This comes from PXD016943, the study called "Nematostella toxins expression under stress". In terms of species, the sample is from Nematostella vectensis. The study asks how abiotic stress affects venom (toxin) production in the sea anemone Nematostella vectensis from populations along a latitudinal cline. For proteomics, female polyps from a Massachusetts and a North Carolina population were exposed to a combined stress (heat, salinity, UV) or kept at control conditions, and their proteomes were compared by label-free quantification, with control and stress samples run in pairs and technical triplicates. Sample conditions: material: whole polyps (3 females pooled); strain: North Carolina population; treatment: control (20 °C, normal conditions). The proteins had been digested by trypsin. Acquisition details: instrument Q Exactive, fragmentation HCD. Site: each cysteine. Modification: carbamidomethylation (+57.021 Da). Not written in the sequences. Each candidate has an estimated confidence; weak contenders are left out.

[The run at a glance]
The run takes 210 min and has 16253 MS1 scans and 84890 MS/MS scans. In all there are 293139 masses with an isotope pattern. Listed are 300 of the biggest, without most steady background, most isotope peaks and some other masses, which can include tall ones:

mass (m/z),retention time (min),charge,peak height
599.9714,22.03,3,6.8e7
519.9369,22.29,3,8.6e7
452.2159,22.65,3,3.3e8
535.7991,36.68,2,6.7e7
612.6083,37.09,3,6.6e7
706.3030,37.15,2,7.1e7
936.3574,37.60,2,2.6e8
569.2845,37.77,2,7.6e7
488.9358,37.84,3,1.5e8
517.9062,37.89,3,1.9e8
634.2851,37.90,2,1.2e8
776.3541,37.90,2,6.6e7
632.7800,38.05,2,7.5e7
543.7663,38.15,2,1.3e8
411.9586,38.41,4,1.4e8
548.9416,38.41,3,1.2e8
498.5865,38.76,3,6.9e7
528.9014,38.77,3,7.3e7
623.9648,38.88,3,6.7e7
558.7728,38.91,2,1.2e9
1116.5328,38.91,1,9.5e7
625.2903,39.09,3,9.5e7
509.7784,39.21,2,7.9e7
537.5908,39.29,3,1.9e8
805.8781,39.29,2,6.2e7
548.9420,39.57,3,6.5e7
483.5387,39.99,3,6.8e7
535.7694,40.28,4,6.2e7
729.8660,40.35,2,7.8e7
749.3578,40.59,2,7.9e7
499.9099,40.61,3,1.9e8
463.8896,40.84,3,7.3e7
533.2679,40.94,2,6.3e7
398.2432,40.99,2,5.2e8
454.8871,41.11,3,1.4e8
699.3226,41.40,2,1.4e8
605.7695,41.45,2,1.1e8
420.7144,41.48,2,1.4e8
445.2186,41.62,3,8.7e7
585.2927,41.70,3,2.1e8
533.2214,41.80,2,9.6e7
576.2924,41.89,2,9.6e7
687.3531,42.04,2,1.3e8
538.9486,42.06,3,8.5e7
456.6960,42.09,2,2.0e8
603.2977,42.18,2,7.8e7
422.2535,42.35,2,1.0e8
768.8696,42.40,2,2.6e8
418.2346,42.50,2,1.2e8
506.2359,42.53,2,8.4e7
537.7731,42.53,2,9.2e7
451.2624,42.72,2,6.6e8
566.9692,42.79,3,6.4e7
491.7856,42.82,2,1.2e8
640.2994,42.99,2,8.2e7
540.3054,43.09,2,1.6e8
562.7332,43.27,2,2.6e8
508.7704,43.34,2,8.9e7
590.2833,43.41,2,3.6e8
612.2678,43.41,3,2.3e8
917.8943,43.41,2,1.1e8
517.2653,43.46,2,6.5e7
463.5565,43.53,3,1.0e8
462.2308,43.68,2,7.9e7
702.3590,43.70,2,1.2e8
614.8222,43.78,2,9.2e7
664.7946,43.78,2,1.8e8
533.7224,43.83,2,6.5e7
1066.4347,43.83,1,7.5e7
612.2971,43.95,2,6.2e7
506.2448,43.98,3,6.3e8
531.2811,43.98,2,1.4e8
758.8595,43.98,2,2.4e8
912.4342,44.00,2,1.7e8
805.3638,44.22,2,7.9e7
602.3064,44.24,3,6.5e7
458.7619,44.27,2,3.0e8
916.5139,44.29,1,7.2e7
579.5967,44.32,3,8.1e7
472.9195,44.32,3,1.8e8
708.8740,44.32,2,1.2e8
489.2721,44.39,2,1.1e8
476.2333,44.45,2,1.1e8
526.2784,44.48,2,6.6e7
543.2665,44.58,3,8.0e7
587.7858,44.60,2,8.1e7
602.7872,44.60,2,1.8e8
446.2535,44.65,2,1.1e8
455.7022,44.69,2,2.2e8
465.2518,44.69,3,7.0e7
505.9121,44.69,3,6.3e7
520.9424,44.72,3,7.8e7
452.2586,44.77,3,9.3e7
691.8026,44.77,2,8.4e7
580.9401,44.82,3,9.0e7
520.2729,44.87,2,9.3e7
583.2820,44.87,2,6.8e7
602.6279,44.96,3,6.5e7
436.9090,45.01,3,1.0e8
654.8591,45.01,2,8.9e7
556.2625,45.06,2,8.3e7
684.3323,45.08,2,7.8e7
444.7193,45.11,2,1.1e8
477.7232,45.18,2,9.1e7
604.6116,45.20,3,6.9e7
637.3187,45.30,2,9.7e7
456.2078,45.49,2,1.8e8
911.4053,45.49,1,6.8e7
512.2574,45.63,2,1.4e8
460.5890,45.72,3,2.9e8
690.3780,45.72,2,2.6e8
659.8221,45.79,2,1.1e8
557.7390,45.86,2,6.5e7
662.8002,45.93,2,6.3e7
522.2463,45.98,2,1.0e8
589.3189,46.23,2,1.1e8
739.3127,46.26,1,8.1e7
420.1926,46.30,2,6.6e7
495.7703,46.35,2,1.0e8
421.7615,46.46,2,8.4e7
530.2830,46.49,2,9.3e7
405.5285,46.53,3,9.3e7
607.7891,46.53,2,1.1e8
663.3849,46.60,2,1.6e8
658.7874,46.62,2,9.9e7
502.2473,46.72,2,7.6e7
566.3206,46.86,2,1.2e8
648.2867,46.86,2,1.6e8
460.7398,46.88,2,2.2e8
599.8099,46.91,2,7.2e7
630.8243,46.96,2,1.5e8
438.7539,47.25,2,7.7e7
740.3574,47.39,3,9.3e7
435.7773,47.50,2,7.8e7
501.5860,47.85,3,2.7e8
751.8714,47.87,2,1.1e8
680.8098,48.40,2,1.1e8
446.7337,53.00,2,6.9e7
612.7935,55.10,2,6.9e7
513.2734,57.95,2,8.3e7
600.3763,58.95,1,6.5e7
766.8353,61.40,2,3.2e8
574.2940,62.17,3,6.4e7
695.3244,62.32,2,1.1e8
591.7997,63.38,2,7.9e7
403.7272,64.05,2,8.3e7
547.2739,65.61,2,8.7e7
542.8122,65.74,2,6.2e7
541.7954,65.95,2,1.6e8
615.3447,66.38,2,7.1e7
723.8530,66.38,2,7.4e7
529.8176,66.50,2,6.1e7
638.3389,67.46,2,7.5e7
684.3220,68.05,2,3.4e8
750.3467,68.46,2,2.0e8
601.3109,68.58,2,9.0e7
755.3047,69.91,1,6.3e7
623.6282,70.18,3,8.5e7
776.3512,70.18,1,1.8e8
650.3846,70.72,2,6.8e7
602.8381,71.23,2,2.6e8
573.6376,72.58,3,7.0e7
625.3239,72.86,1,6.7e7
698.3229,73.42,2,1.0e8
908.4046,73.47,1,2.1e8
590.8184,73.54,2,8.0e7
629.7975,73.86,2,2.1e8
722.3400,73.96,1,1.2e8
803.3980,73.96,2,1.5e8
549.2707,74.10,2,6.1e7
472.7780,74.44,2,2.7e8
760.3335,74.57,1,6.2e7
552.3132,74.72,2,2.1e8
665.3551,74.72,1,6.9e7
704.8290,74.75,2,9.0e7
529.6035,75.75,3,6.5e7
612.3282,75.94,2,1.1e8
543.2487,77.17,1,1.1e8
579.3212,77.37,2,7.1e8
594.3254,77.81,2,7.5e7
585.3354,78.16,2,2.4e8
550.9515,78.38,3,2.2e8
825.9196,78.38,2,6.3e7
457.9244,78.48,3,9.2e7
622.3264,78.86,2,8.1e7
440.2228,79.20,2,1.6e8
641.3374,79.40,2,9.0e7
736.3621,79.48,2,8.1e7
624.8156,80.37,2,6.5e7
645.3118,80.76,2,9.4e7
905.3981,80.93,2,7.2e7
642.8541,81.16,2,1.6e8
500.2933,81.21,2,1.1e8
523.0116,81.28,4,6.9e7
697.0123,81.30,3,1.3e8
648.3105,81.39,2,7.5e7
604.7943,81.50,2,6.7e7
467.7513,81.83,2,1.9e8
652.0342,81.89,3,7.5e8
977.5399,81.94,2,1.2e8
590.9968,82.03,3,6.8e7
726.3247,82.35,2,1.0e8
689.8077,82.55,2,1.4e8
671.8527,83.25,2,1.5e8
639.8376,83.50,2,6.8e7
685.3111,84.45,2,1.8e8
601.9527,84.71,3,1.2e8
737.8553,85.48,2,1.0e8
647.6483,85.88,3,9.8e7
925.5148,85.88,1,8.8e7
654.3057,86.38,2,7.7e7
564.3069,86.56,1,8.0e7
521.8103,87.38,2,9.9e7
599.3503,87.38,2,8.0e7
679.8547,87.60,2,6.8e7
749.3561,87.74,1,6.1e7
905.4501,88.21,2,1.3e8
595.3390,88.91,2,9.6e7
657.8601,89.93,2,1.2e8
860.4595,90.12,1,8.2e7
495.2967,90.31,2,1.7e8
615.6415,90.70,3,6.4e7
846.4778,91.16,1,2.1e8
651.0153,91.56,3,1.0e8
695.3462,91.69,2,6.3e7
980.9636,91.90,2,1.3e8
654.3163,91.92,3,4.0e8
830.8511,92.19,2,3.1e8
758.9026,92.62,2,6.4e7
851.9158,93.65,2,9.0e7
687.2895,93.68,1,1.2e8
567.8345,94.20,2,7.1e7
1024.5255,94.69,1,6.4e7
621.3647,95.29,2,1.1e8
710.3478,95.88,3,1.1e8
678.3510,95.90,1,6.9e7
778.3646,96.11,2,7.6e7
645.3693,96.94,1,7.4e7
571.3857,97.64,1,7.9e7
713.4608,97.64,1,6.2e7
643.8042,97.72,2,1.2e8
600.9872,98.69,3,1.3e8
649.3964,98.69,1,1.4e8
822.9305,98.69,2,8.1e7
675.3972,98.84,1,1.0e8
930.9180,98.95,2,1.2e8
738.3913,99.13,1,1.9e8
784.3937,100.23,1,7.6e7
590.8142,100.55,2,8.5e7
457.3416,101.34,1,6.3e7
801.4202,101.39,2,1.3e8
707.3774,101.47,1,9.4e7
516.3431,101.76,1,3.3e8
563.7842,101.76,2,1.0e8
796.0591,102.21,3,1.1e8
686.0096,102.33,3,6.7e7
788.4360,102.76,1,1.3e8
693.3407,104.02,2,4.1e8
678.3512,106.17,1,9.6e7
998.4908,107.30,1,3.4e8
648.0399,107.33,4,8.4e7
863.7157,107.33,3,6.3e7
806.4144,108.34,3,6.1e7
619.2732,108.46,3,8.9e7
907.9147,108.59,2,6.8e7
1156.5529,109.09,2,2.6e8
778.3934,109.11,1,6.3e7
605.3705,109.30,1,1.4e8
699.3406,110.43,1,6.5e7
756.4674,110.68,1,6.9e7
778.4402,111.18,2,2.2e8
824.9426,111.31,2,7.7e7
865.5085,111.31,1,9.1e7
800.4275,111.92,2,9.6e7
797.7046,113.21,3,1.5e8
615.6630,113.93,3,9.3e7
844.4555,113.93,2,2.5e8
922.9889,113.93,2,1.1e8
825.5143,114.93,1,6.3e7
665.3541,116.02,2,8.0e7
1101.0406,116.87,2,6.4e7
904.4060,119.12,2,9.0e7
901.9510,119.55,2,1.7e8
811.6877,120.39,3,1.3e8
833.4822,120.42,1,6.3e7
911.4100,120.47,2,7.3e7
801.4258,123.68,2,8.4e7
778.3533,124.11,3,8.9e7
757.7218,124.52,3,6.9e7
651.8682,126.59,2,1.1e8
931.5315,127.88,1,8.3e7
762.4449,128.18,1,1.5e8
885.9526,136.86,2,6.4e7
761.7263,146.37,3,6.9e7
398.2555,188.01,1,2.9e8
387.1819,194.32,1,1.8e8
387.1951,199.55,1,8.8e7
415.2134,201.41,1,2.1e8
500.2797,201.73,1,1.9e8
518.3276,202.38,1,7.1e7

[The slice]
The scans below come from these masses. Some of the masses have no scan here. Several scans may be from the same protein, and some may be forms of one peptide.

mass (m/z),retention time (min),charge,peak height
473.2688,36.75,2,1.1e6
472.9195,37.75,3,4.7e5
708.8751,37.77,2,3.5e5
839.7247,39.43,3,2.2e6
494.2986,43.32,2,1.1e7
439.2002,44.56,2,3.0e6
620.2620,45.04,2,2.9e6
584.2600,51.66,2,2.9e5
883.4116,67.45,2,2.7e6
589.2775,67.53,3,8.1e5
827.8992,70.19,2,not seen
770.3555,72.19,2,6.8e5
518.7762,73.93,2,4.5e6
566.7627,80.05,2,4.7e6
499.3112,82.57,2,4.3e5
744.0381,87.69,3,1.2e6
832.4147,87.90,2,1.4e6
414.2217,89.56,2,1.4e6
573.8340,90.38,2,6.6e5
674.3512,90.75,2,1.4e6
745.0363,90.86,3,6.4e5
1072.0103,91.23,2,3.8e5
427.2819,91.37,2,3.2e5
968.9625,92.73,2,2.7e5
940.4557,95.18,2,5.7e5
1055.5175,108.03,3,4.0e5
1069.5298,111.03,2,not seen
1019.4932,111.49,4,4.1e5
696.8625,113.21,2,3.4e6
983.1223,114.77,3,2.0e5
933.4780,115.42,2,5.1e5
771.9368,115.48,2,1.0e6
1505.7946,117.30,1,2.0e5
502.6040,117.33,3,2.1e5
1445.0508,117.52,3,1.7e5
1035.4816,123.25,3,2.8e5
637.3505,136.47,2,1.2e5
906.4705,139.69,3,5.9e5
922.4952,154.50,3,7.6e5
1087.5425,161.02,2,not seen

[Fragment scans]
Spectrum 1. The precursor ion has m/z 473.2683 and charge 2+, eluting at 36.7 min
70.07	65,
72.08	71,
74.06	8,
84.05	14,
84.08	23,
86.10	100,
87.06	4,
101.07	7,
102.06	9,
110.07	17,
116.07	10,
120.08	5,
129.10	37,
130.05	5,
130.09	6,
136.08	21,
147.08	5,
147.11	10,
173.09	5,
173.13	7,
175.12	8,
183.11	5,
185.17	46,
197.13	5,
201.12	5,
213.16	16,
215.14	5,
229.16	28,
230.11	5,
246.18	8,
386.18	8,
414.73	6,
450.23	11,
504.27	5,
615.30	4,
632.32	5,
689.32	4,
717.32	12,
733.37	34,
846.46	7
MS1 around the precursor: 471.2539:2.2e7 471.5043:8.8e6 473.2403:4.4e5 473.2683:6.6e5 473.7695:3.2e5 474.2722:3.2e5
Proposed peptide: VLTQEEVK [almost certain, 99%]
From: peptidylprolyl isomerase (NEMVEDRAFT_v1g236459, A7RLX5)
Peak labels: 86.10 is imm. L/I, 72.08 is imm. V, 185.17 is a(2), 129.10 is y(1)-H2O, 733.37 is y(6), 229.16 is y(2)-NH3, 84.08 is imm. K-NH3, 213.16 is b(2), 84.05 is imm. E-H2O, 147.11 is y(1), 102.06 is imm. E, 246.18 is y(2), 74.06 is imm. T, 101.07 is imm. Q, 846.46 is y(7), 414.73 is y(7)-H2O++, 130.09 is y(1)-NH3, 215.14 is internal LT, 230.11 is internal TQ, 197.13 is internal LT-H2O, 632.32 is y(5), 504.27 is y(4), 615.30 is y(5)-NH3

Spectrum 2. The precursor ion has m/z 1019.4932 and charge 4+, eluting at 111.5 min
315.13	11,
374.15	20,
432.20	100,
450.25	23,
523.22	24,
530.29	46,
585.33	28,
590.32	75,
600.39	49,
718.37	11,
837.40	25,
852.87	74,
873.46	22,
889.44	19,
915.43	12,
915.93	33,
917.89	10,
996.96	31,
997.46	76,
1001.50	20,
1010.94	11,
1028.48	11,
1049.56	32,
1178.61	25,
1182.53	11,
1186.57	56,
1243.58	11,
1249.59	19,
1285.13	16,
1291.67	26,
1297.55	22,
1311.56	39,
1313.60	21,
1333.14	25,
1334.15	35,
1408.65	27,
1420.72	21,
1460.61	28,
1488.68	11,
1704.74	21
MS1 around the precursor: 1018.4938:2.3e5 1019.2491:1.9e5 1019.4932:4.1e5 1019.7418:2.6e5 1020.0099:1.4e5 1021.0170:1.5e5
Proposed peptide: TLMCSDGVTVDKTPPVPGYLYDGADDQDADYLPSLKR picked at isotope +2 [about even, 60%] / anything else [about even, 40%]
From: Fibronectin type-III domain-containing protein (NEMVEDRAFT_v1g242265, A7S1W3), if the peptide is right
Peak labels: 1186.57 is y(21)++, 600.39 is y(5), 1408.65 is b(13), 1333.14 is y(24)++, 1420.72 is y(12), 1488.68 is b(14)-NH3

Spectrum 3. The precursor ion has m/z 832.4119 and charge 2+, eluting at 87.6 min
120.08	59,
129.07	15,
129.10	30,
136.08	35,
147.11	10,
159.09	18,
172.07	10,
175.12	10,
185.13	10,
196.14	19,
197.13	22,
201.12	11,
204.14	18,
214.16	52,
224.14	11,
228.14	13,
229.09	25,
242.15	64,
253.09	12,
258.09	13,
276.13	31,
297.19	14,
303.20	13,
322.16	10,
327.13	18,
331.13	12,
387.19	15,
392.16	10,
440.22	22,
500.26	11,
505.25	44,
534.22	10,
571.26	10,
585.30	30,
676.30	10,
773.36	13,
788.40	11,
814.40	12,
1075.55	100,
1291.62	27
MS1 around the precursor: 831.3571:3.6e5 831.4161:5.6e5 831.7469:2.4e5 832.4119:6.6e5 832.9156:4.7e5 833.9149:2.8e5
Proposed peptide: AGLMSEPMSSDGVVVGK [highly likely, 90%]
From: Fibronectin type-III domain-containing protein (NEMVEDRAFT_v1g242265, A7S1W3)
Peak labels: 1075.55 is y(11), 242.15 is b(3), 214.16 is a(3), 129.10 is y(1)-H2O, 1291.62 is y(13), 204.14 is y(2), 129.07 is b(2), 303.20 is y(3), 224.14 is b(3)-H2O, 147.11 is y(1), 571.26 is b(6)-H2O

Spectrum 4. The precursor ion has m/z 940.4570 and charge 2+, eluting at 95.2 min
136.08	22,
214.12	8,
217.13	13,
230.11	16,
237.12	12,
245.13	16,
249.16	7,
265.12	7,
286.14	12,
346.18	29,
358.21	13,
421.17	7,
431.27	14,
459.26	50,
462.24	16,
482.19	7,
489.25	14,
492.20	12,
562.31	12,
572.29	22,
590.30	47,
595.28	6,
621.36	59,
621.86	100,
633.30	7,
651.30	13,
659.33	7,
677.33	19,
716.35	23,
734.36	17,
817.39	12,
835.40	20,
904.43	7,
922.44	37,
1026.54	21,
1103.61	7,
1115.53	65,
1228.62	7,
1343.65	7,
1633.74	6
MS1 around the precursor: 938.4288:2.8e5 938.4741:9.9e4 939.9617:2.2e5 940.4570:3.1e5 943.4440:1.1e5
Proposed peptide: TYGTLDIPEGAVGDDEVK picked at isotope +1 [more likely than not, 80%] / anything else [less likely, 20%]
From: Fibronectin type-III domain-containing protein (NEMVEDRAFT_v1g242265, A7S1W3), if the peptide is right
Peak labels: 1115.53 is y(11), 136.08 is imm. Y, 651.30 is b(6), 237.12 is a(2), 1343.65 is y(13), 265.12 is b(2), 1228.62 is y(12), 633.30 is b(6)-H2O, 1633.74 is b(16)

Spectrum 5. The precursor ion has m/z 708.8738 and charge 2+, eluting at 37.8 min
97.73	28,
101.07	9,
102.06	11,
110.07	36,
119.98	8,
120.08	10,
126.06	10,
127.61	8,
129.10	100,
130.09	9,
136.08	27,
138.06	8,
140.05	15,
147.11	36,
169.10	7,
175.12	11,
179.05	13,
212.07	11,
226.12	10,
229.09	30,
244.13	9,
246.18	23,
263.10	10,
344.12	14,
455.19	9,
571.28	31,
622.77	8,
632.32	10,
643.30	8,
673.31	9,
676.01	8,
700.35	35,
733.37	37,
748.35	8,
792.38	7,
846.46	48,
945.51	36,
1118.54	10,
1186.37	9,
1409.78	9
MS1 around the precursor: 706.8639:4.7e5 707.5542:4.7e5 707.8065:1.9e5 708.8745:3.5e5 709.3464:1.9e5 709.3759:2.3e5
Relative to scan 1, the neutral mass is about 471.21 Da heavier. Shared peaks include scan 1's y(1), y(2), y(5), y(6) and y(7).
Proposed peptide: NNDKVLTQEEVK [almost certain, 99%]
From: peptidylprolyl isomerase (NEMVEDRAFT_v1g236459, A7RLX5)
Peak labels: 129.10 is y(1)-H2O, 846.46 is y(7), 733.37 is y(6), 147.11 is y(1), 700.35 is precursor-NH3++, 571.28 is b(5), 229.09 is b(2), 246.18 is y(2), 344.12 is b(3), 212.07 is b(2)-NH3, 102.06 is imm. E, 632.32 is y(5), 244.13 is internal DK, 101.07 is imm. Q, 455.19 is b(4)-NH3, 130.09 is y(1)-NH3

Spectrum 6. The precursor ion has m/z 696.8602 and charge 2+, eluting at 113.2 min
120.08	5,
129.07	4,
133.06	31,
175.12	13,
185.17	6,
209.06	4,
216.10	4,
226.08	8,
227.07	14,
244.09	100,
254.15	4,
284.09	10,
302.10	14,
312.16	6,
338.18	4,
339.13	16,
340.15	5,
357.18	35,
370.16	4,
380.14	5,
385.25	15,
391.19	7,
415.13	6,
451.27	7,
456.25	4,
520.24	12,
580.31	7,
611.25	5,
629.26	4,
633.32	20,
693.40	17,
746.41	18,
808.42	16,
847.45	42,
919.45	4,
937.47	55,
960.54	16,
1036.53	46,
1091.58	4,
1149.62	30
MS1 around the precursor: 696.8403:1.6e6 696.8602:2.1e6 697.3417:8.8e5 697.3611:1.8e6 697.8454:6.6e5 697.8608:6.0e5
Proposed peptide: DQLVEDLELYR [almost certain, 99%]
From: Tropomyosin (NEMVEDRAFT_v1g210012, A7SC63)
Peak labels: 244.09 is b(2), 937.47 is y(7), 1036.53 is y(8), 357.18 is b(3), 1149.62 is y(9), 693.40 is y(5), 808.42 is y(6), 227.07 is b(2)-NH3, 175.12 is y(1), 226.08 is b(2)-H2O, 451.27 is y(3), 580.31 is y(4), 340.15 is b(3)-NH3, 216.10 is a(2), 919.45 is y(7)-H2O, 338.18 is y(2), 456.25 is b(4)

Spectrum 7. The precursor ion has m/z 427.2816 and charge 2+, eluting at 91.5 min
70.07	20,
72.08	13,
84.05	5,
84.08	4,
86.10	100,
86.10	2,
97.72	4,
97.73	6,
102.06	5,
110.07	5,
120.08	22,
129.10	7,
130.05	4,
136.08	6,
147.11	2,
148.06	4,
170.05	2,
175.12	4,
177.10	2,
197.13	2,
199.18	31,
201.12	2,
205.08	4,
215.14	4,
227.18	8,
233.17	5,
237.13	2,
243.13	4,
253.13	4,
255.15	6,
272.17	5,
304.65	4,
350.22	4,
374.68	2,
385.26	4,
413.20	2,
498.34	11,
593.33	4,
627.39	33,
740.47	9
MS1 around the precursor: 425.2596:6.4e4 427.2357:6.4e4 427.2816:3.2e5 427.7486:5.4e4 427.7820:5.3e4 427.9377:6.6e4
Proposed peptide: ILELLPR [almost certain, 99%]
From: NADPH--cytochrome P450 reductase (NEMVEDRAFT_v1g187451, A7SA55)
Peak labels: 86.10 is imm. L/I, 627.39 is y(5), 199.18 is a(2), 70.07 is imm. P, 498.34 is y(4), 740.47 is y(6), 227.18 is b(2), 255.15 is y(2)-NH3, 84.05 is imm. E-H2O, 102.06 is imm. E, 272.17 is y(2), 385.26 is y(3), 175.12 is y(1), 243.13 is internal LE, 215.14 is internal LE-CO

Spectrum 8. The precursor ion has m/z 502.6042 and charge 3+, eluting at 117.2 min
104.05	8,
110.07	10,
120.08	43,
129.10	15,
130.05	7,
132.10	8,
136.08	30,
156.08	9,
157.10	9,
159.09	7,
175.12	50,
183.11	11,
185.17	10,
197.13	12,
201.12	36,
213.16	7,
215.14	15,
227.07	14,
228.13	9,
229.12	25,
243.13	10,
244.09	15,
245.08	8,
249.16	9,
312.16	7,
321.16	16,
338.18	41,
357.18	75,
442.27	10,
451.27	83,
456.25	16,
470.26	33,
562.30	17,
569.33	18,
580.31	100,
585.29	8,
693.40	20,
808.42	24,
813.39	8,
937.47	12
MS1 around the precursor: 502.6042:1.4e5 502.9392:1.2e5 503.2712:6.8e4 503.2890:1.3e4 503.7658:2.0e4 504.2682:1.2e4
Relative to scan 6, this peptide measures about 113.08 Da heavier. The peaks in common include that scan's y(1), y(2), y(3), y(4), y(5), y(6) and y(7). Shifted by that mass: scan 6's b(2) to 357.18 (b(3) here), b(3) to 470.26 (b(4) here), b(4) to 569.33 (b(5) here).
Proposed peptide: LDQLVEDLELYR [almost certain, 99%]
From: Tropomyosin (NEMVEDRAFT_v1g210012, A7SC63)
Peak labels: 580.31 is y(4), 451.27 is y(3), 357.18 is b(3), 175.12 is y(1), 338.18 is y(2), 201.12 is a(2), 470.26 is b(4), 136.08 is imm. Y, 229.12 is b(2), 808.42 is y(6), 693.40 is y(5), 569.33 is b(5), 562.30 is y(4)-H2O, 456.25 is internal DQLV, 321.16 is y(2)-NH3, 215.14 is internal LE-CO, 244.09 is internal DQ, 227.07 is internal ED-H2O, 937.47 is y(7), 243.13 is internal LE, 185.17 is internal LV-CO, 442.27 is a(4), 813.39 is b(7), 245.08 is internal ED, 213.16 is internal LV

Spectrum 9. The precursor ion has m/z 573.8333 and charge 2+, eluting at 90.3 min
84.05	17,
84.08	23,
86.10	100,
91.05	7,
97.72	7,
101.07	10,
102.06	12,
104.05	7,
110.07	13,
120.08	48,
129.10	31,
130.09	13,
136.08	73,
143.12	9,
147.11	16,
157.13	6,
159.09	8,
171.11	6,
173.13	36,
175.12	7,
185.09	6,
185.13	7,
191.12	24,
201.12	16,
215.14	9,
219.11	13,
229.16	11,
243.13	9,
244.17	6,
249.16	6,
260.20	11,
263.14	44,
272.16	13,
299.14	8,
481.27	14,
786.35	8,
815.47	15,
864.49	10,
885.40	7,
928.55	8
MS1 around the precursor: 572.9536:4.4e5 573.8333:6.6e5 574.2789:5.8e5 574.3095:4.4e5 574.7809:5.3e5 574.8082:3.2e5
Proposed peptide: AFIDQVNVIK [highly likely, 90%]
From: Fibronectin type-III domain-containing protein (NEMVEDRAFT_v1g242265, A7S1W3)
Peak labels: 86.10 is imm. L/I, 120.08 is imm. F, 129.10 is y(1)-H2O, 191.12 is a(2), 84.08 is imm. K-NH3, 84.05 is imm. Q-NH3, 147.11 is y(1), 815.47 is y(7), 219.11 is b(2), 130.09 is y(1)-NH3, 260.20 is y(2), 101.07 is imm. Q, 928.55 is y(8)

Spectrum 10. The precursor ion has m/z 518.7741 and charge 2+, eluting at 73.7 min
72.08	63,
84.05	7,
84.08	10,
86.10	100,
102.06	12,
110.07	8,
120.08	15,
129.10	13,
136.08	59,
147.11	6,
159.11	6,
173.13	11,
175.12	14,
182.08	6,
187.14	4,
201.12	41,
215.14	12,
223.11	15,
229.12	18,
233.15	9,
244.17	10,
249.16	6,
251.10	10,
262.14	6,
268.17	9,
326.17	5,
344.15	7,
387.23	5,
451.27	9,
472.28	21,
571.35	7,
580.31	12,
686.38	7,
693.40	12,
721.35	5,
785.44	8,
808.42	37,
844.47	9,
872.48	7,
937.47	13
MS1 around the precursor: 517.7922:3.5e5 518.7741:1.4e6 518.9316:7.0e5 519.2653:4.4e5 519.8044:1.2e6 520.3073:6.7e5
Relative to scan 6, the neutral mass is about 356.17 Da lighter. The peaks in common include that scan's y(1), y(3), y(4), y(5), y(6) and y(7).
Proposed peptide: VEDLELYR [almost certain, 99%]
From: Tropomyosin (NEMVEDRAFT_v1g210012, A7SC63)
Peak labels: 86.10 is imm. L/I, 72.08 is imm. V, 136.08 is imm. Y, 201.12 is a(2), 808.42 is y(6), 229.12 is b(2), 175.12 is y(1), 937.47 is y(7), 693.40 is y(5), 102.06 is imm. E, 580.31 is y(4), 451.27 is y(3), 344.15 is b(3), 84.05 is imm. E-H2O

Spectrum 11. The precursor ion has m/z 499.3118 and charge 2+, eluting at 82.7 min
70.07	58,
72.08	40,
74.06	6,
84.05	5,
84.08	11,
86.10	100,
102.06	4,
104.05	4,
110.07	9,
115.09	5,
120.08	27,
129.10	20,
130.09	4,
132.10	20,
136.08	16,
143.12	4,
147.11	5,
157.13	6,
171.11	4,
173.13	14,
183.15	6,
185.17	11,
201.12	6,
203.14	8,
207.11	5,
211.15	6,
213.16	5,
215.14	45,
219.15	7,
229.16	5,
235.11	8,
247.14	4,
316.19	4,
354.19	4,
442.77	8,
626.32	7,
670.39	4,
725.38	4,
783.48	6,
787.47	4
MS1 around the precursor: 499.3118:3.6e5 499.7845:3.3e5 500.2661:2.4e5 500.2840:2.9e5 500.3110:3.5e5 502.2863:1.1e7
Proposed peptide: LPFKPVTPV [highly likely, 90%]
From: NADPH--cytochrome P450 reductase (NEMVEDRAFT_v1g187451, A7SA55)
Peak labels: 86.10 is imm. L/I, 70.07 is imm. P, 215.14 is y(2), 72.08 is imm. V, 120.08 is imm. F, 173.13 is internal VT-CO, 84.08 is imm. K-NH3, 442.77 is y(8)++, 201.12 is internal VT, 183.15 is a(2), 783.48 is b(7), 74.06 is imm. T, 211.15 is b(2), 670.39 is internal PFKPVT, 316.19 is y(3), 787.47 is y(7)

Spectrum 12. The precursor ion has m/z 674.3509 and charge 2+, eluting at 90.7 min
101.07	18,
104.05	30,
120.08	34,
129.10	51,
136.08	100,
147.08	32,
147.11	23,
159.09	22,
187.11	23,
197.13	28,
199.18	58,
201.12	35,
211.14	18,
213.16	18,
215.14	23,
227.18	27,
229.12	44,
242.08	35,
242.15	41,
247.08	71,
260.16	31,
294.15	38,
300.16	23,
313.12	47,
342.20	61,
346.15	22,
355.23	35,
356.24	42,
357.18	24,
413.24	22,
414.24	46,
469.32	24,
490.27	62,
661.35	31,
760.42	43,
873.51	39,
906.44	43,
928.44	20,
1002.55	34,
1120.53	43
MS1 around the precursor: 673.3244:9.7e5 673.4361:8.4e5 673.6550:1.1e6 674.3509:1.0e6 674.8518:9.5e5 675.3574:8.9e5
Proposed peptide: MDVELVEIQGSK [almost certain, 99%]
From: peptidylprolyl isomerase (NEMVEDRAFT_v1g236459, A7RLX5)
Peak labels: 247.08 is b(2), 342.20 is internal VEL, 129.10 is y(1)-H2O, 760.42 is y(7), 873.51 is y(8), 1002.55 is y(9), 661.35 is y(6), 104.05 is imm. M, 147.11 is y(1), 346.15 is b(3), 101.07 is imm. Q

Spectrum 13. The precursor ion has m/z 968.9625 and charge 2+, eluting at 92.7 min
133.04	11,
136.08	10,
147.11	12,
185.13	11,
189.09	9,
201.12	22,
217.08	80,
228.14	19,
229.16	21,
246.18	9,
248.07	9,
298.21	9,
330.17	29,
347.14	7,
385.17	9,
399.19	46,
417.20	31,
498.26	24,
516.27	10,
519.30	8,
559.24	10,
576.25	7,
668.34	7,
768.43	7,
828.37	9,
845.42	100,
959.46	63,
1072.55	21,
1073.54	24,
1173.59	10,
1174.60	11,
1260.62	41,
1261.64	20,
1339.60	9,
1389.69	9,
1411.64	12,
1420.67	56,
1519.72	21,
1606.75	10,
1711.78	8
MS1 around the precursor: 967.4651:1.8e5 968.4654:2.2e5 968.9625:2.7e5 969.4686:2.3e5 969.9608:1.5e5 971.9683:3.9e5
Proposed peptide: SELSVCSTLNPNDCLVK picked at isotope +1 [highly likely, 90%]
From: Fibronectin type-III domain-containing protein (NEMVEDRAFT_v1g242265, A7S1W3)
Peak labels: 845.42 is y(7), 217.08 is b(2), 959.46 is y(8), 1420.67 is y(12), 399.19 is b(4)-H2O, 1260.62 is y(11), 417.20 is b(4), 330.17 is b(3), 498.26 is b(5)-H2O, 201.12 is internal LS, 229.16 is y(2)-NH3, 1519.72 is y(13), 1072.55 is y(9), 228.14 is internal LN, 147.11 is y(1), 1174.60 is y(10) M+1, 133.04 is imm. C(cam), 1173.59 is y(10), 516.27 is b(5), 1606.75 is y(14), 189.09 is a(2), 248.07 is internal CS, 246.18 is y(2), 519.30 is y(4), 347.14 is internal SVC

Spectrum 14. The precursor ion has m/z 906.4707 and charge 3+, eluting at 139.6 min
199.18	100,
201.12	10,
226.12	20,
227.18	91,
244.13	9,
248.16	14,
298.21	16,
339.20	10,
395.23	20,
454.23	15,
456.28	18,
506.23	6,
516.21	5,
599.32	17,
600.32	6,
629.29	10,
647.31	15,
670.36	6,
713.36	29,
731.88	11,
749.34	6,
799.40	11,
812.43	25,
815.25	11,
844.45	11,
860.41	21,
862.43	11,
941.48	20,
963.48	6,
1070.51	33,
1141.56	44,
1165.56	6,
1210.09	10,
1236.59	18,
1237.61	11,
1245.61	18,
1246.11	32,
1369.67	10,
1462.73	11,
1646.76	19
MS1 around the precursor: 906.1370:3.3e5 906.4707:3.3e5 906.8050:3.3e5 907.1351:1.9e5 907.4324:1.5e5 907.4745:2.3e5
Proposed peptide: ILASDTLDKIGGYDIAEEVNGFFTK picked at isotope +1 [almost certain, 99%]
From: Fibronectin type-III domain-containing protein (NEMVEDRAFT_v1g242265, A7S1W3)
Peak labels: 199.18 is a(2), 227.18 is b(2), 1141.56 is y(10), 1070.51 is y(9), 1246.11 is y(23)++ M+1, 713.36 is y(6), 812.43 is y(7), 941.48 is y(8), 395.23 is y(3), 1646.76 is y(15), 1245.61 is y(23)++, 599.32 is y(5), 298.21 is b(3), 248.16 is y(2), 1237.61 is y(11)-NH3, 731.88 is b(14)++, 1369.67 is y(12), 1210.09 is y(22)++, 244.13 is internal DK

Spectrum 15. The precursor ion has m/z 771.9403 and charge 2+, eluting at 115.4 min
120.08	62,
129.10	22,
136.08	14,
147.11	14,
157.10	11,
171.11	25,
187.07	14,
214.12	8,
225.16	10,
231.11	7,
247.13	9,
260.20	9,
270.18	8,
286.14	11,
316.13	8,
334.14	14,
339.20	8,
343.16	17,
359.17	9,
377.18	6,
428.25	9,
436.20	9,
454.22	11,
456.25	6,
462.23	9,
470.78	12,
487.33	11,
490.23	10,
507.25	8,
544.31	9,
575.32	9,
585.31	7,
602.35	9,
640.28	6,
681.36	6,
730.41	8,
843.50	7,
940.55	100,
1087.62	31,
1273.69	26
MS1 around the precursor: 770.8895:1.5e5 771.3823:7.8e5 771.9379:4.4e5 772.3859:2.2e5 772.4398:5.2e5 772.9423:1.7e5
Proposed peptide: IGVGEFPLQDNLLK [highly likely, 90%]
From: Fibronectin type-III domain-containing protein (NEMVEDRAFT_v1g242265, A7S1W3)
Peak labels: 940.55 is y(8), 120.08 is imm. F, 1087.62 is y(9), 1273.69 is y(11), 171.11 is b(2), 129.10 is y(1)-H2O, 343.16 is internal DNL, 187.07 is internal GE, 334.14 is internal GEF, 147.11 is y(1), 470.78 is y(8)++, 157.10 is internal GV, 286.14 is internal VGE, 487.33 is y(4), 602.35 is y(5), 544.31 is y(9)++, 428.25 is a(5), 260.20 is y(2), 730.41 is y(6), 316.13 is internal GEF-H2O, 214.12 is internal GVG, 270.18 is b(3), 339.20 is internal PLQ, 585.31 is b(6)-H2O, 843.50 is y(7), 456.25 is b(5), 681.36 is internal PLQDNL

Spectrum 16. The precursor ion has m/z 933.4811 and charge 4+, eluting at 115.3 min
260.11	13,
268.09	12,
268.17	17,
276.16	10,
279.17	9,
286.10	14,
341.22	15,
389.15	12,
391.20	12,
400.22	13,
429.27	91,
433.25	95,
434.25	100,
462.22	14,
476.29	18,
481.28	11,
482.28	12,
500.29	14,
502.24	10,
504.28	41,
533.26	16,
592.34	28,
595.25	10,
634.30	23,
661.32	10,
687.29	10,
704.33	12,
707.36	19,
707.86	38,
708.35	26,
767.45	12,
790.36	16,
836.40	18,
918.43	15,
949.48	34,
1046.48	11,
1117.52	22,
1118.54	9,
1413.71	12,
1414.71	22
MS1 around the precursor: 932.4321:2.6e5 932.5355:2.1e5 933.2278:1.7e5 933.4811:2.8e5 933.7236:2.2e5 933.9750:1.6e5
Proposed peptide: AMGELVEQVTIEAKPKPAAIFEQMAQQEQAGEEK picked at isotope +2 [highly likely, 85%] / anything else [less likely, 15%]
From: Tropomyosin (NEMVEDRAFT_v1g210012, A7SC63)
Peak labels: 1117.52 is y(10), 533.26 is y(5), 790.36 is y(7), 918.43 is y(8), 462.22 is y(4), 260.11 is b(3), 389.15 is b(4), 1046.48 is y(9), 276.16 is y(2), 661.32 is y(6), 502.24 is b(5)

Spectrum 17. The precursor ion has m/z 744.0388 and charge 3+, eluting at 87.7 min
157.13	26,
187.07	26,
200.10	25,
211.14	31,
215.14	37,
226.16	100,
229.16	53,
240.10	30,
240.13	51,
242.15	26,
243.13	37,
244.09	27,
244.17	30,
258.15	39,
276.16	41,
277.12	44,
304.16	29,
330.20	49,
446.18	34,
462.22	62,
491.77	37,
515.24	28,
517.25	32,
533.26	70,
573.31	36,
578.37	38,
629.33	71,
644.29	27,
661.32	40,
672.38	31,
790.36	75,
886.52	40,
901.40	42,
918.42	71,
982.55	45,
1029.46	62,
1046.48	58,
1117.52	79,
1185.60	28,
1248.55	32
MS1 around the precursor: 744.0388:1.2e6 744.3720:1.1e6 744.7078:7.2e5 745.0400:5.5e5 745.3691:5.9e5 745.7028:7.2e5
Proposed peptide: PKPAAIFEQMAQQEQAGEEK [almost certain, 99%]
From: Tropomyosin (NEMVEDRAFT_v1g210012, A7SC63)
Peak labels: 226.16 is b(2), 1117.52 is y(10), 790.36 is y(7), 629.33 is internal PAAIFE, 918.42 is y(8), 533.26 is y(5), 1029.46 is y(9)-NH3, 462.22 is y(4), 1046.48 is y(9), 240.13 is internal PAA, 982.55 is b(9), 277.12 is internal FE, 901.40 is y(8)-NH3, 276.16 is y(2), 661.32 is y(6), 258.15 is y(2)-H2O, 578.37 is b(6), 491.77 is b(9)++, 1248.55 is y(11), 644.29 is y(6)-NH3, 187.07 is internal GE, 200.10 is internal AQ

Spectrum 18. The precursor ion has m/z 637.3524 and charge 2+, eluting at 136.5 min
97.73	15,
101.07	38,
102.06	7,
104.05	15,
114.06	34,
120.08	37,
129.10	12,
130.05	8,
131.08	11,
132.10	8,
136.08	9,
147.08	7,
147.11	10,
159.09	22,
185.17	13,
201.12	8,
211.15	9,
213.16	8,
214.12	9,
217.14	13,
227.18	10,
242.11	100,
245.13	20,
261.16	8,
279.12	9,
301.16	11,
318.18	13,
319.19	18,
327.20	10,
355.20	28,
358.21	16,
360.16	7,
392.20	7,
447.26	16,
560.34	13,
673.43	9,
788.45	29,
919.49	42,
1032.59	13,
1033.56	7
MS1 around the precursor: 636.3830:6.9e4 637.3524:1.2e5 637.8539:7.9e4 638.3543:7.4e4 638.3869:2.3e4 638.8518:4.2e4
Proposed peptide: (+42.01)-AQIMDIIQTAK [almost certain, 99%]
From: phosphatidylinositol-3,5-bisphosphate 3-phosphatase (NEMVEDRAFT_v1g235730, A7SNP0)
Peak labels: 242.11 is b(2), 919.49 is y(8), 101.07 is imm. Q, 114.06 is b(1), 788.45 is y(7), 355.20 is b(3), 447.26 is y(4), 104.05 is imm. M, 1032.59 is y(9), 560.34 is y(5), 129.10 is y(1)-H2O, 327.20 is a(3), 147.11 is y(1), 227.18 is internal II, 214.12 is a(2), 673.43 is y(6), 201.12 is y(2)-NH3, 360.16 is internal IMD

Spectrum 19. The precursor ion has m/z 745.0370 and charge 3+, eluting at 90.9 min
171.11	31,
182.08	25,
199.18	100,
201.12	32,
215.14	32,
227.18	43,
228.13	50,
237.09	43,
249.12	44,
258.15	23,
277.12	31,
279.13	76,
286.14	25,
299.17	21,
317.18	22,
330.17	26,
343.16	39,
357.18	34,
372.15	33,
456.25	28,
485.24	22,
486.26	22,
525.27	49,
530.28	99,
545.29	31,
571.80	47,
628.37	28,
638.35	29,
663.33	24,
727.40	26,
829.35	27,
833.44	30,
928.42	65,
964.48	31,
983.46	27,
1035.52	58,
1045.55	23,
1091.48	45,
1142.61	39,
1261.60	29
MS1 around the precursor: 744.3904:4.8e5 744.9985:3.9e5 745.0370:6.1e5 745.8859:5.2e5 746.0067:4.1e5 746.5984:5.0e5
Proposed peptide: YDAGDHVAVYPTNNLDLVEK [highly likely, 90%]
From: NADPH--cytochrome P450 reductase (NEMVEDRAFT_v1g187451, A7SA55)
Peak labels: 928.42 is b(9), 1035.52 is y(19)++, 571.80 is y(10)++, 1091.48 is b(10), 343.16 is internal NLD, 1142.61 is y(10), 456.25 is internal NLDL, 829.35 is b(8), 1045.55 is y(9), 258.15 is y(2)-H2O

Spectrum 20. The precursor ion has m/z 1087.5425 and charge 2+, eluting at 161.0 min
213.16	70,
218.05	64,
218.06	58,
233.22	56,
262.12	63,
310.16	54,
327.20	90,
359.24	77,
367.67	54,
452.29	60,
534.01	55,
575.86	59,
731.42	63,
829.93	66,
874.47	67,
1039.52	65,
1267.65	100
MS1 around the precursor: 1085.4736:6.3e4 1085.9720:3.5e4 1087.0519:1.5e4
Proposed peptide: IVNFGN(+0.98)NFLDMSSIFDALR [about even, 50%] / IVNFGNN(+0.98)FLDMSSIFDALR [less likely, 15%] / anything else [less likely, 35%]
From: Fibronectin type-III domain-containing protein (NEMVEDRAFT_v1g242265, A7S1W3), if the peptide is right
Peak labels, taking the likeliest candidate: 1267.65 is y(11), 327.20 is b(3), 359.24 is y(3), 213.16 is b(2), 1039.52 is y(9)

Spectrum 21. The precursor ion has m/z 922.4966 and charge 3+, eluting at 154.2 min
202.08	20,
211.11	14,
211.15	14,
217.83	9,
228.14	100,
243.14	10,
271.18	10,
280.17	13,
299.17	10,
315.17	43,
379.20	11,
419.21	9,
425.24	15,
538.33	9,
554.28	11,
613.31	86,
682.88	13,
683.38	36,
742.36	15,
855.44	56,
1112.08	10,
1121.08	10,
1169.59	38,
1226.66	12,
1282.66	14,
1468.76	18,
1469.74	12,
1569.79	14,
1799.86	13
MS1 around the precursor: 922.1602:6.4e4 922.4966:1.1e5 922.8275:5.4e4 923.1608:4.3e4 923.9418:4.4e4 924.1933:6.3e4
Proposed peptide: INSPIVDLLTETGELSNIIEPHMTK picked at isotope +1 [highly likely, 90%]
From: Fibronectin type-III domain-containing protein (NEMVEDRAFT_v1g242265, A7S1W3)
Peak labels: 228.14 is b(2), 613.31 is y(5), 855.44 is y(7), 315.17 is b(3), 1169.59 is y(10), 202.08 is internal NS, 1468.76 is y(13), 425.24 is internal PIVD, 742.36 is y(6), 211.15 is internal PI, 1282.66 is y(11), 211.11 is b(2)-NH3, 1569.79 is y(14), 1799.86 is y(16), 379.20 is y(3), 1112.08 is y(20)-NH3++, 243.14 is internal EL, 538.33 is internal PIVDL, 419.21 is y(7)-H2O++

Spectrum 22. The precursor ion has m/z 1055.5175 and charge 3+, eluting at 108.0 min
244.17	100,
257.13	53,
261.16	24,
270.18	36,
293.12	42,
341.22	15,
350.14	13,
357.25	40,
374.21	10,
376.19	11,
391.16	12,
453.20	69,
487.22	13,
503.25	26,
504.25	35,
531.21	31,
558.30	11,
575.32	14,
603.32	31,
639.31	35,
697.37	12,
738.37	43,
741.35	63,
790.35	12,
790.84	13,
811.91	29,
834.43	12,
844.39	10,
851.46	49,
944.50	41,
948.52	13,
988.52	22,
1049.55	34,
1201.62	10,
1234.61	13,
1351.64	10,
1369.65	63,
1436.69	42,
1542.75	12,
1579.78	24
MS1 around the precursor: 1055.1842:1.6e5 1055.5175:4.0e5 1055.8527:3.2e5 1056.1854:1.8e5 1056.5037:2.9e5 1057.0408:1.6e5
Proposed peptide: NAAFGDVLRPADEGGASVSDNATYDDVVLPK picked at isotope +1 [highly likely, 90%]
From: Fibronectin type-III domain-containing protein (NEMVEDRAFT_v1g242265, A7S1W3)
Peak labels: 244.17 is y(2), 257.13 is b(3), 1436.69 is y(13), 944.50 is b(9), 357.25 is y(3), 1049.55 is y(9), 811.91 is y(15)++, 948.52 is y(8), 1234.61 is y(11), 391.16 is internal AFGD

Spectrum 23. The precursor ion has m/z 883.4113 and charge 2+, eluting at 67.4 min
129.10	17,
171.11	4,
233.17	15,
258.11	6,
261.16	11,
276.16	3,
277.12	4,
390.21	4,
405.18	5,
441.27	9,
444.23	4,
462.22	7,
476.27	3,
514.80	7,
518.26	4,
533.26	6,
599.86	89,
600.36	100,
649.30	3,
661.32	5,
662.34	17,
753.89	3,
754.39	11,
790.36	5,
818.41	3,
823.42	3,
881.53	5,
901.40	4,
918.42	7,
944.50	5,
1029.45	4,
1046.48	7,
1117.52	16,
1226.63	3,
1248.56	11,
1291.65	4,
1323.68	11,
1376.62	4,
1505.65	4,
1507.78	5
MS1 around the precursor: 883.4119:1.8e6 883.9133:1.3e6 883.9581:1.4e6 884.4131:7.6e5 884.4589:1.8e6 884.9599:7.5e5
Relative to scan 17, this peptide measures about 464.29 Da lighter. The peaks in common include that scan's y(4), y(5), y(6), y(7), y(8), y(9), y(10) and y(11). Moved by the same mass: that scan's b(9) to 518.26 (b(4) here).
Proposed peptide: IFEQMAQQEQAGEEK [almost certain, 99%]
From: Tropomyosin (NEMVEDRAFT_v1g210012, A7SC63)
Peak labels: 129.10 is y(1)-H2O, 1117.52 is y(10), 233.17 is a(2), 261.16 is b(2), 1248.56 is y(11), 1046.48 is y(9), 462.22 is y(4), 918.42 is y(8), 533.26 is y(5), 258.11 is internal AGE, 405.18 is internal FEQ, 790.36 is y(7), 661.32 is y(6), 1376.62 is y(12), 518.26 is b(4), 901.40 is y(8)-NH3, 390.21 is b(3), 1029.45 is y(9)-NH3, 1505.65 is y(13), 276.16 is y(2), 649.30 is b(5)

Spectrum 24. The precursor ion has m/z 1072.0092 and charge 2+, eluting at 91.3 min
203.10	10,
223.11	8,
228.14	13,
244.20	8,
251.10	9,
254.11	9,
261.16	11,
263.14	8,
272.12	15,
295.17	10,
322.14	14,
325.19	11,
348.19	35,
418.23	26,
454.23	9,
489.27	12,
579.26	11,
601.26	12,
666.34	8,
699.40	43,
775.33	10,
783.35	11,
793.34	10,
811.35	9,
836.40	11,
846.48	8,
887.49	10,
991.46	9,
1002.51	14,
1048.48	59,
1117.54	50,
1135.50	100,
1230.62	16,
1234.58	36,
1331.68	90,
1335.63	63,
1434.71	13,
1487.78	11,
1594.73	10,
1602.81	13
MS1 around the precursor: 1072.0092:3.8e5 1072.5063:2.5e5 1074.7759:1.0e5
Proposed peptide: TTSYSDGVTIDDTSPIAGDVK picked at isotope +1 [highly likely, 90%]
From: Fibronectin type-III domain-containing protein (NEMVEDRAFT_v1g242265, A7S1W3)
Peak labels: 1331.68 is y(13), 1117.54 is y(11), 699.40 is y(7), 418.23 is y(4), 1230.62 is y(12), 272.12 is b(3)-H2O, 1002.51 is y(10), 1602.81 is y(16), 489.27 is y(5), 1487.78 is y(15), 783.35 is a(8), 836.40 is y(17)-H2O++, 793.34 is b(8)-H2O, 203.10 is b(2), 887.49 is y(9), 811.35 is b(8), 454.23 is internal PIAGD, 251.10 is internal SY, 223.11 is internal SY-CO, 666.34 is y(13)++

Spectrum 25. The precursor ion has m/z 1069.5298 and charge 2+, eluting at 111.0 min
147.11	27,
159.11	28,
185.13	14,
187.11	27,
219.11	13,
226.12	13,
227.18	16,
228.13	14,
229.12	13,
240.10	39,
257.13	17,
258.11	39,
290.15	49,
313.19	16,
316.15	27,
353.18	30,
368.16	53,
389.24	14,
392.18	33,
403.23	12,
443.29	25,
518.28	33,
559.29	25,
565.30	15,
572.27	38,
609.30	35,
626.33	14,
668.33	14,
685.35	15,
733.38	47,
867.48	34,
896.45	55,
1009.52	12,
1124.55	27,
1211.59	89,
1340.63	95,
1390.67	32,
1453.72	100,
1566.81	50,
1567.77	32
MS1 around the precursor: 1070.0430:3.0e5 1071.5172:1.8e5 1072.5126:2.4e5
Proposed peptide: SVEQQLLESDIYSQELEK [highly likely, 90%]
From: Fibronectin type-III domain-containing protein (NEMVEDRAFT_v1g242265, A7S1W3)
Peak labels: 1453.72 is y(12), 1340.63 is y(11), 1211.59 is y(10), 896.45 is y(7), 1566.81 is y(13), 733.38 is y(6), 240.10 is internal EQ-H2O, 258.11 is internal EQ, 572.27 is b(5), 518.28 is y(4), 392.18 is internal DIY, 159.11 is a(2), 316.15 is b(3), 187.11 is b(2), 147.11 is y(1), 1124.55 is y(9), 257.13 is internal QQ, 227.18 is internal LL, 685.35 is b(6), 389.24 is y(3), 668.33 is b(6)-NH3, 229.12 is internal VE, 1009.52 is y(8)

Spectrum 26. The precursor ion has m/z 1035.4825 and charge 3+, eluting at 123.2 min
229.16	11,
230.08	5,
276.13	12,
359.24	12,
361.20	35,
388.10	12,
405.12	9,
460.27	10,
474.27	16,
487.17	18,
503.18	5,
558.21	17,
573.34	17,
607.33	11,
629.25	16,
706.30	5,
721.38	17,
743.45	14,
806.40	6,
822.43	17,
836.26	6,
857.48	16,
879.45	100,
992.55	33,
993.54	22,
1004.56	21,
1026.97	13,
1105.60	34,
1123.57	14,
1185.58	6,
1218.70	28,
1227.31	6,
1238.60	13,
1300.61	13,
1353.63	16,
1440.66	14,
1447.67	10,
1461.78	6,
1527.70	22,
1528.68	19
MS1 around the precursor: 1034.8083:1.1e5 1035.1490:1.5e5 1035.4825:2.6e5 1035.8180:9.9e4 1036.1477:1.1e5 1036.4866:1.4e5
Proposed peptide: AVNDGTDLGKDVDFQSSDDMLGTNFVWR picked at isotope +2 [highly likely, 95%]
From: Fibronectin type-III domain-containing protein (NEMVEDRAFT_v1g242265, A7S1W3)
Peak labels: 879.45 is y(7), 361.20 is y(2), 992.55 is y(8), 1527.70 is y(13), 822.43 is y(6), 721.38 is y(5), 1353.63 is y(11), 1440.66 is y(12), 1123.57 is y(9), 1238.60 is y(10), 1300.61 is b(13), 276.13 is internal FQ, 607.33 is y(4), 460.27 is y(3), 1447.67 is b(14), 405.12 is internal SSDD, 1185.58 is b(12), 230.08 is internal ND

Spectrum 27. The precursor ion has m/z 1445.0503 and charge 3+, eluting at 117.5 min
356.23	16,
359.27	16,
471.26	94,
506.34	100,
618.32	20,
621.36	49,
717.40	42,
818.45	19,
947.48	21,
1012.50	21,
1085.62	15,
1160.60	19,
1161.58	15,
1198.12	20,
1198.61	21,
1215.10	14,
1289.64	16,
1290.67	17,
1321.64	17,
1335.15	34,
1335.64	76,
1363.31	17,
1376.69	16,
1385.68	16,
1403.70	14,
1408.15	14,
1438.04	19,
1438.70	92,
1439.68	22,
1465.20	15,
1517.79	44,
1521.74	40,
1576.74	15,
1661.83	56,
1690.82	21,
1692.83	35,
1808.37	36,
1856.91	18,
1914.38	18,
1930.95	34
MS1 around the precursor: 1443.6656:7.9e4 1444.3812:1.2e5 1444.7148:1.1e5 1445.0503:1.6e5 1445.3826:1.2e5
Proposed peptide: no peptide assigned

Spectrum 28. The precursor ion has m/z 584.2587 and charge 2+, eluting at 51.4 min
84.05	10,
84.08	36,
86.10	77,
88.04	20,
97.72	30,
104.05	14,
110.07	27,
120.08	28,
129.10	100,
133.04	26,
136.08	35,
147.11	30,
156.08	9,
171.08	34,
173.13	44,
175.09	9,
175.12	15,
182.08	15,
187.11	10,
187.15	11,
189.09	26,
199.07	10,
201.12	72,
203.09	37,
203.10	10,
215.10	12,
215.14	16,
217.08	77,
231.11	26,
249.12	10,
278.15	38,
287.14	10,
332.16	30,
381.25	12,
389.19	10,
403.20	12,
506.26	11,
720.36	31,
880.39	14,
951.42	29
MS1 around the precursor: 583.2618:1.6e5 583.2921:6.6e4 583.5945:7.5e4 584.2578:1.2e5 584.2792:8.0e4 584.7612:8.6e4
Proposed peptide: TDACDVVEMK [almost certain, 99%]
From: Fibronectin type-III domain-containing protein (NEMVEDRAFT_v1g242265, A7S1W3)
Peak labels: 129.10 is y(1)-H2O, 217.08 is b(2), 278.15 is y(2), 84.08 is imm. K-NH3, 720.36 is y(6), 147.11 is y(1), 951.42 is y(8), 189.09 is a(2), 133.04 is imm. C(cam), 88.04 is imm. D, 880.39 is y(7), 104.05 is imm. M, 506.26 is y(4), 199.07 is b(2)-H2O, 84.05 is imm. E-H2O, 389.19 is y(3)-H2O

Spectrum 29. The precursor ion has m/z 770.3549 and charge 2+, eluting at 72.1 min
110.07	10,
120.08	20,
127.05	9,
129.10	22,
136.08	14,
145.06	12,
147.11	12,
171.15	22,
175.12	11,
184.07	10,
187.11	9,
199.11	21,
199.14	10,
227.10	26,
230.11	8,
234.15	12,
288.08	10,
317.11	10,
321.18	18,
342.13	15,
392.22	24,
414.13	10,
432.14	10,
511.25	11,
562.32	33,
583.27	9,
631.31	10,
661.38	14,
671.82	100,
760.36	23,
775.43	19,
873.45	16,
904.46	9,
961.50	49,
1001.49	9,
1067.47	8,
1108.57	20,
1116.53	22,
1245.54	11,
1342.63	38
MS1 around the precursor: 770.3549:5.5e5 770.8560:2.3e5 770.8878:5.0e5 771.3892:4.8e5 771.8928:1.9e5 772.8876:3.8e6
Proposed peptide: GSGDDFGENVGLASSK [almost certain, 99%]
From: Fibronectin type-III domain-containing protein (NEMVEDRAFT_v1g242265, A7S1W3)
Peak labels: 961.50 is y(10), 562.32 is y(6), 392.22 is y(4), 129.10 is y(1)-H2O, 1108.57 is y(11), 120.08 is imm. F, 775.43 is y(8), 321.18 is y(3), 661.38 is y(7), 234.15 is y(2), 147.11 is y(1), 145.06 is b(2), 184.07 is b(3)-H2O, 414.13 is b(5)-H2O, 288.08 is internal GDD, 317.11 is b(4), 432.14 is b(5), 127.05 is b(2)-H2O
Probable second peptide in the scan: VVPEDQLENEVNR, 2+, precursor 770.89. Ions: 175.12 is y(1), 199.14 is b(2), 631.31 is y(5), 760.36 is y(6), 873.45 is y(7), 1116.53 is y(9), 1342.63 is y(11)

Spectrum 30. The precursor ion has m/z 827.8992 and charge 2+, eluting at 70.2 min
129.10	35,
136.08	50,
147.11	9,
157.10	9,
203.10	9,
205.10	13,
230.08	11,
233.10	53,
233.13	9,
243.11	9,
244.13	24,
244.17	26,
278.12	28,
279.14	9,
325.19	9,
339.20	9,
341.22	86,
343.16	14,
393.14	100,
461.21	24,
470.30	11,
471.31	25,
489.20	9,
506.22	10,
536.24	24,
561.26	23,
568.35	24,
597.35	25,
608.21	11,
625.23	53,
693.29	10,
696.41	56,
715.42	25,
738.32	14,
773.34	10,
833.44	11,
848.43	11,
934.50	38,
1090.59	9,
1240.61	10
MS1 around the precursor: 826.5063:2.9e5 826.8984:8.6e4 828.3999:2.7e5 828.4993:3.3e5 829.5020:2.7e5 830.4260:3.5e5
Proposed peptide: STSSSDGVTYDITPPK [highly likely, 90%]
From: Fibronectin type-III domain-containing protein (NEMVEDRAFT_v1g242265, A7S1W3)
Peak labels: 341.22 is y(3), 136.08 is imm. Y, 934.50 is y(8), 129.10 is y(1)-H2O, 244.17 is y(2), 833.44 is y(7), 147.11 is y(1), 1090.59 is y(10)

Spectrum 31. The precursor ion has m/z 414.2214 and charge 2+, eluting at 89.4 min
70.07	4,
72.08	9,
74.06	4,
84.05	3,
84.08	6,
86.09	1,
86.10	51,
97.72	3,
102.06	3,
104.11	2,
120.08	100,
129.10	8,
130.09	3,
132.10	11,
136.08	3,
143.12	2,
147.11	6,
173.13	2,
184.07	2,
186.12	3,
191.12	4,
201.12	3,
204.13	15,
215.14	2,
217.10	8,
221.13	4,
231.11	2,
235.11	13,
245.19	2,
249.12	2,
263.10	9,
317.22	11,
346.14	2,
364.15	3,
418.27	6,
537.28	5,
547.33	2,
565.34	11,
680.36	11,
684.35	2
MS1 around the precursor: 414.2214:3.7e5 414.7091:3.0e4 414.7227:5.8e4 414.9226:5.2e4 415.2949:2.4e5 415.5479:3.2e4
Proposed peptide: FDFTLGK [almost certain, 99%]
From: peptidylprolyl isomerase (NEMVEDRAFT_v1g236459, A7RLX5)
Peak labels: 120.08 is imm. F, 86.10 is imm. L/I, 204.13 is y(2), 235.11 is a(2), 565.34 is y(5), 317.22 is y(3), 680.36 is y(6), 263.10 is b(2), 129.10 is y(1)-H2O, 418.27 is y(4), 84.08 is imm. K-NH3, 147.11 is y(1), 221.13 is internal FT-CO, 74.06 is imm. T, 201.12 is y(4)-NH3++, 364.15 is internal DFT, 186.12 is y(2)-H2O, 130.09 is y(1)-NH3, 346.14 is internal DFT-H2O, 547.33 is y(5)-H2O, 215.14 is internal TL, 231.11 is internal FT-H2O, 249.12 is internal FT

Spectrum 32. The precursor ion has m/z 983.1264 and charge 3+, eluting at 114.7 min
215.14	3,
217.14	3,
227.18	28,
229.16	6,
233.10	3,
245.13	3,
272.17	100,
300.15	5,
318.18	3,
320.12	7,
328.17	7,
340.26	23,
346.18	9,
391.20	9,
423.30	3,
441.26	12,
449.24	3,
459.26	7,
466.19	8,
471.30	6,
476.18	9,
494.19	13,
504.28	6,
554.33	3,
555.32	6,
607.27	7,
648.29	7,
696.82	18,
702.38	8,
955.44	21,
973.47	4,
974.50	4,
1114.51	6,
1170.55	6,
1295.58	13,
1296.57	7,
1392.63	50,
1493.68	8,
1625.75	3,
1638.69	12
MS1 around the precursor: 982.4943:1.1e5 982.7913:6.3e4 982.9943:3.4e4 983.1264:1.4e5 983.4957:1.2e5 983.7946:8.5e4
Proposed peptide: SSDGFILDTTPPIMGDVEHTETESDPR picked at isotope +1 [about even, 60%] / anything else [about even, 40%]
From: Fibronectin type-III domain-containing protein (NEMVEDRAFT_v1g242265, A7S1W3), if the peptide is right
Peak labels: 272.17 is y(2), 955.44 is y(17)++, 494.19 is b(5), 476.18 is b(5)-H2O, 466.19 is a(5), 607.27 is b(6), 320.12 is internal DGF, 1170.55 is y(21)++, 300.15 is internal TTP, 318.18 is internal GFI

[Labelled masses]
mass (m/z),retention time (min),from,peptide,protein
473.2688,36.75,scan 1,VLTQEEVK,peptidylprolyl isomerase (A7RLX5)
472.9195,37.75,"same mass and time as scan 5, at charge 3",NNDKVLTQEEVK,peptidylprolyl isomerase (A7RLX5)
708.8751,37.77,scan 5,NNDKVLTQEEVK,peptidylprolyl isomerase (A7RLX5)
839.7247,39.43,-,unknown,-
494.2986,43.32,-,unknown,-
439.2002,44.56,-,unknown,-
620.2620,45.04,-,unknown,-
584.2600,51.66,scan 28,TDACDVVEMK,Fibronectin type-III domain-containing protein (A7S1W3)
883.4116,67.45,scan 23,IFEQMAQQEQAGEEK,Tropomyosin (A7SC63)
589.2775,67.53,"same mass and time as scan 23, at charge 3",IFEQMAQQEQAGEEK,Tropomyosin (A7SC63)
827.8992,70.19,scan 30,STSSSDGVTYDITPPK,Fibronectin type-III domain-containing protein (A7S1W3)
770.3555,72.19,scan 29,GSGDDFGENVGLASSK,Fibronectin type-III domain-containing protein (A7S1W3)
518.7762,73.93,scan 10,VEDLELYR,Tropomyosin (A7SC63)
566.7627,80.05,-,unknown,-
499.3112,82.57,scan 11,LPFKPVTPV,NADPH--cytochrome P450 reductase (A7SA55)
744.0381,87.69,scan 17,PKPAAIFEQMAQQEQAGEEK,Tropomyosin (A7SC63)
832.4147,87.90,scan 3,AGLMSEPMSSDGVVVGK,Fibronectin type-III domain-containing protein (A7S1W3)
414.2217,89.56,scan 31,FDFTLGK,peptidylprolyl isomerase (A7RLX5)
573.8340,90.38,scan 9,AFIDQVNVIK,Fibronectin type-III domain-containing protein (A7S1W3)
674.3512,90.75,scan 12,MDVELVEIQGSK,peptidylprolyl isomerase (A7RLX5)
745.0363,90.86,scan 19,YDAGDHVAVYPTNNLDLVEK,NADPH--cytochrome P450 reductase (A7SA55)
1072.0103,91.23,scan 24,TTSYSDGVTIDDTSPIAGDVK picked at isotope +1,Fibronectin type-III domain-containing protein (A7S1W3)
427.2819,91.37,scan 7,ILELLPR,NADPH--cytochrome P450 reductase (A7SA55)
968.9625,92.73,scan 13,SELSVCSTLNPNDCLVK picked at isotope +1,Fibronectin type-III domain-containing protein (A7S1W3)
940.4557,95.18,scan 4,TYGTLDIPEGAVGDDEVK picked at isotope +1 (uncertain),"Fibronectin type-III domain-containing protein (A7S1W3), if the peptide is right"
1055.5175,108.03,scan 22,NAAFGDVLRPADEGGASVSDNATYDDVVLPK picked at isotope +1,Fibronectin type-III domain-containing protein (A7S1W3)
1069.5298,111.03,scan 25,SVEQQLLESDIYSQELEK,Fibronectin type-III domain-containing protein (A7S1W3)
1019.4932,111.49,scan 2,TLMCSDGVTVDKTPPVPGYLYDGADDQDADYLPSLKR picked at isotope +2 (uncertain),"Fibronectin type-III domain-containing protein (A7S1W3), if the peptide is right"
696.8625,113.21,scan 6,DQLVEDLELYR,Tropomyosin (A7SC63)
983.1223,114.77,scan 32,SSDGFILDTTPPIMGDVEHTETESDPR picked at isotope +1 (uncertain),"Fibronectin type-III domain-containing protein (A7S1W3), if the peptide is right"
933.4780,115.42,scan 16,AMGELVEQVTIEAKPKPAAIFEQMAQQEQAGEEK picked at isotope +2,Tropomyosin (A7SC63)
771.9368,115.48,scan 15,IGVGEFPLQDNLLK,Fibronectin type-III domain-containing protein (A7S1W3)
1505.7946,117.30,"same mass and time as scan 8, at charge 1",LDQLVEDLELYR,Tropomyosin (A7SC63)
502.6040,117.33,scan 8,LDQLVEDLELYR,Tropomyosin (A7SC63)
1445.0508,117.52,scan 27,unknown,-
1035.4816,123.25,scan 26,AVNDGTDLGKDVDFQSSDDMLGTNFVWR picked at isotope +2,Fibronectin type-III domain-containing protein (A7S1W3)
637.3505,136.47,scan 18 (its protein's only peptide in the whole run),(+42.01)-AQIMDIIQTAK,"phosphatidylinositol-3,5-bisphosphate 3-phosphatase (A7SNP0) (rests on one peptide)"
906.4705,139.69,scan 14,ILASDTLDKIGGYDIAEEVNGFFTK picked at isotope +1,Fibronectin type-III domain-containing protein (A7S1W3)
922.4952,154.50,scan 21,INSPIVDLLTETGELSNIIEPHMTK picked at isotope +1,Fibronectin type-III domain-containing protein (A7S1W3)
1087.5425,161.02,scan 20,IVNFGN(+0.98)NFLDMSSIFDALR (only a guess),"Fibronectin type-III domain-containing protein (A7S1W3), if the peptide is right"

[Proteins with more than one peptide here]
- Scans 1, 5, 12 and 31: 4 peptides of peptidylprolyl isomerase (NEMVEDRAFT_v1g236459, A7RLX5). These scans cover residues 72-78, 125-136 and 149-160 of its 209 residues.
- Scans 3, 9, 13, 14, 15, 21, 22, 24, 25, 26, 28, 29 and 30: 13 peptides of Fibronectin type-III domain-containing protein (NEMVEDRAFT_v1g242265, A7S1W3). These scans cover residues 1349-1373, 1502-1511, 1708-1732, 2121-2138, 2375-2390, 2436-2463, 3419-3434, 4021-4034, 4179-4199, 4665-4681, 5219-5228, 6248-6264 and 6743-6773 of its 6840 residues. Scans 2, 4, 20 and 32 may belong here too.
- Scans 6, 8, 10, 16, 17 and 23: 6 peptides of Tropomyosin (NEMVEDRAFT_v1g210012, A7SC63). These scans cover residues 217-228 and 240-273 of its 281 residues.
- Scans 7, 11 and 19: 3 peptides of NADPH--cytochrome P450 reductase (NEMVEDRAFT_v1g187451, A7SA55). These scans cover residues 311-330, 441-447 and 511-519 of its 668 residues.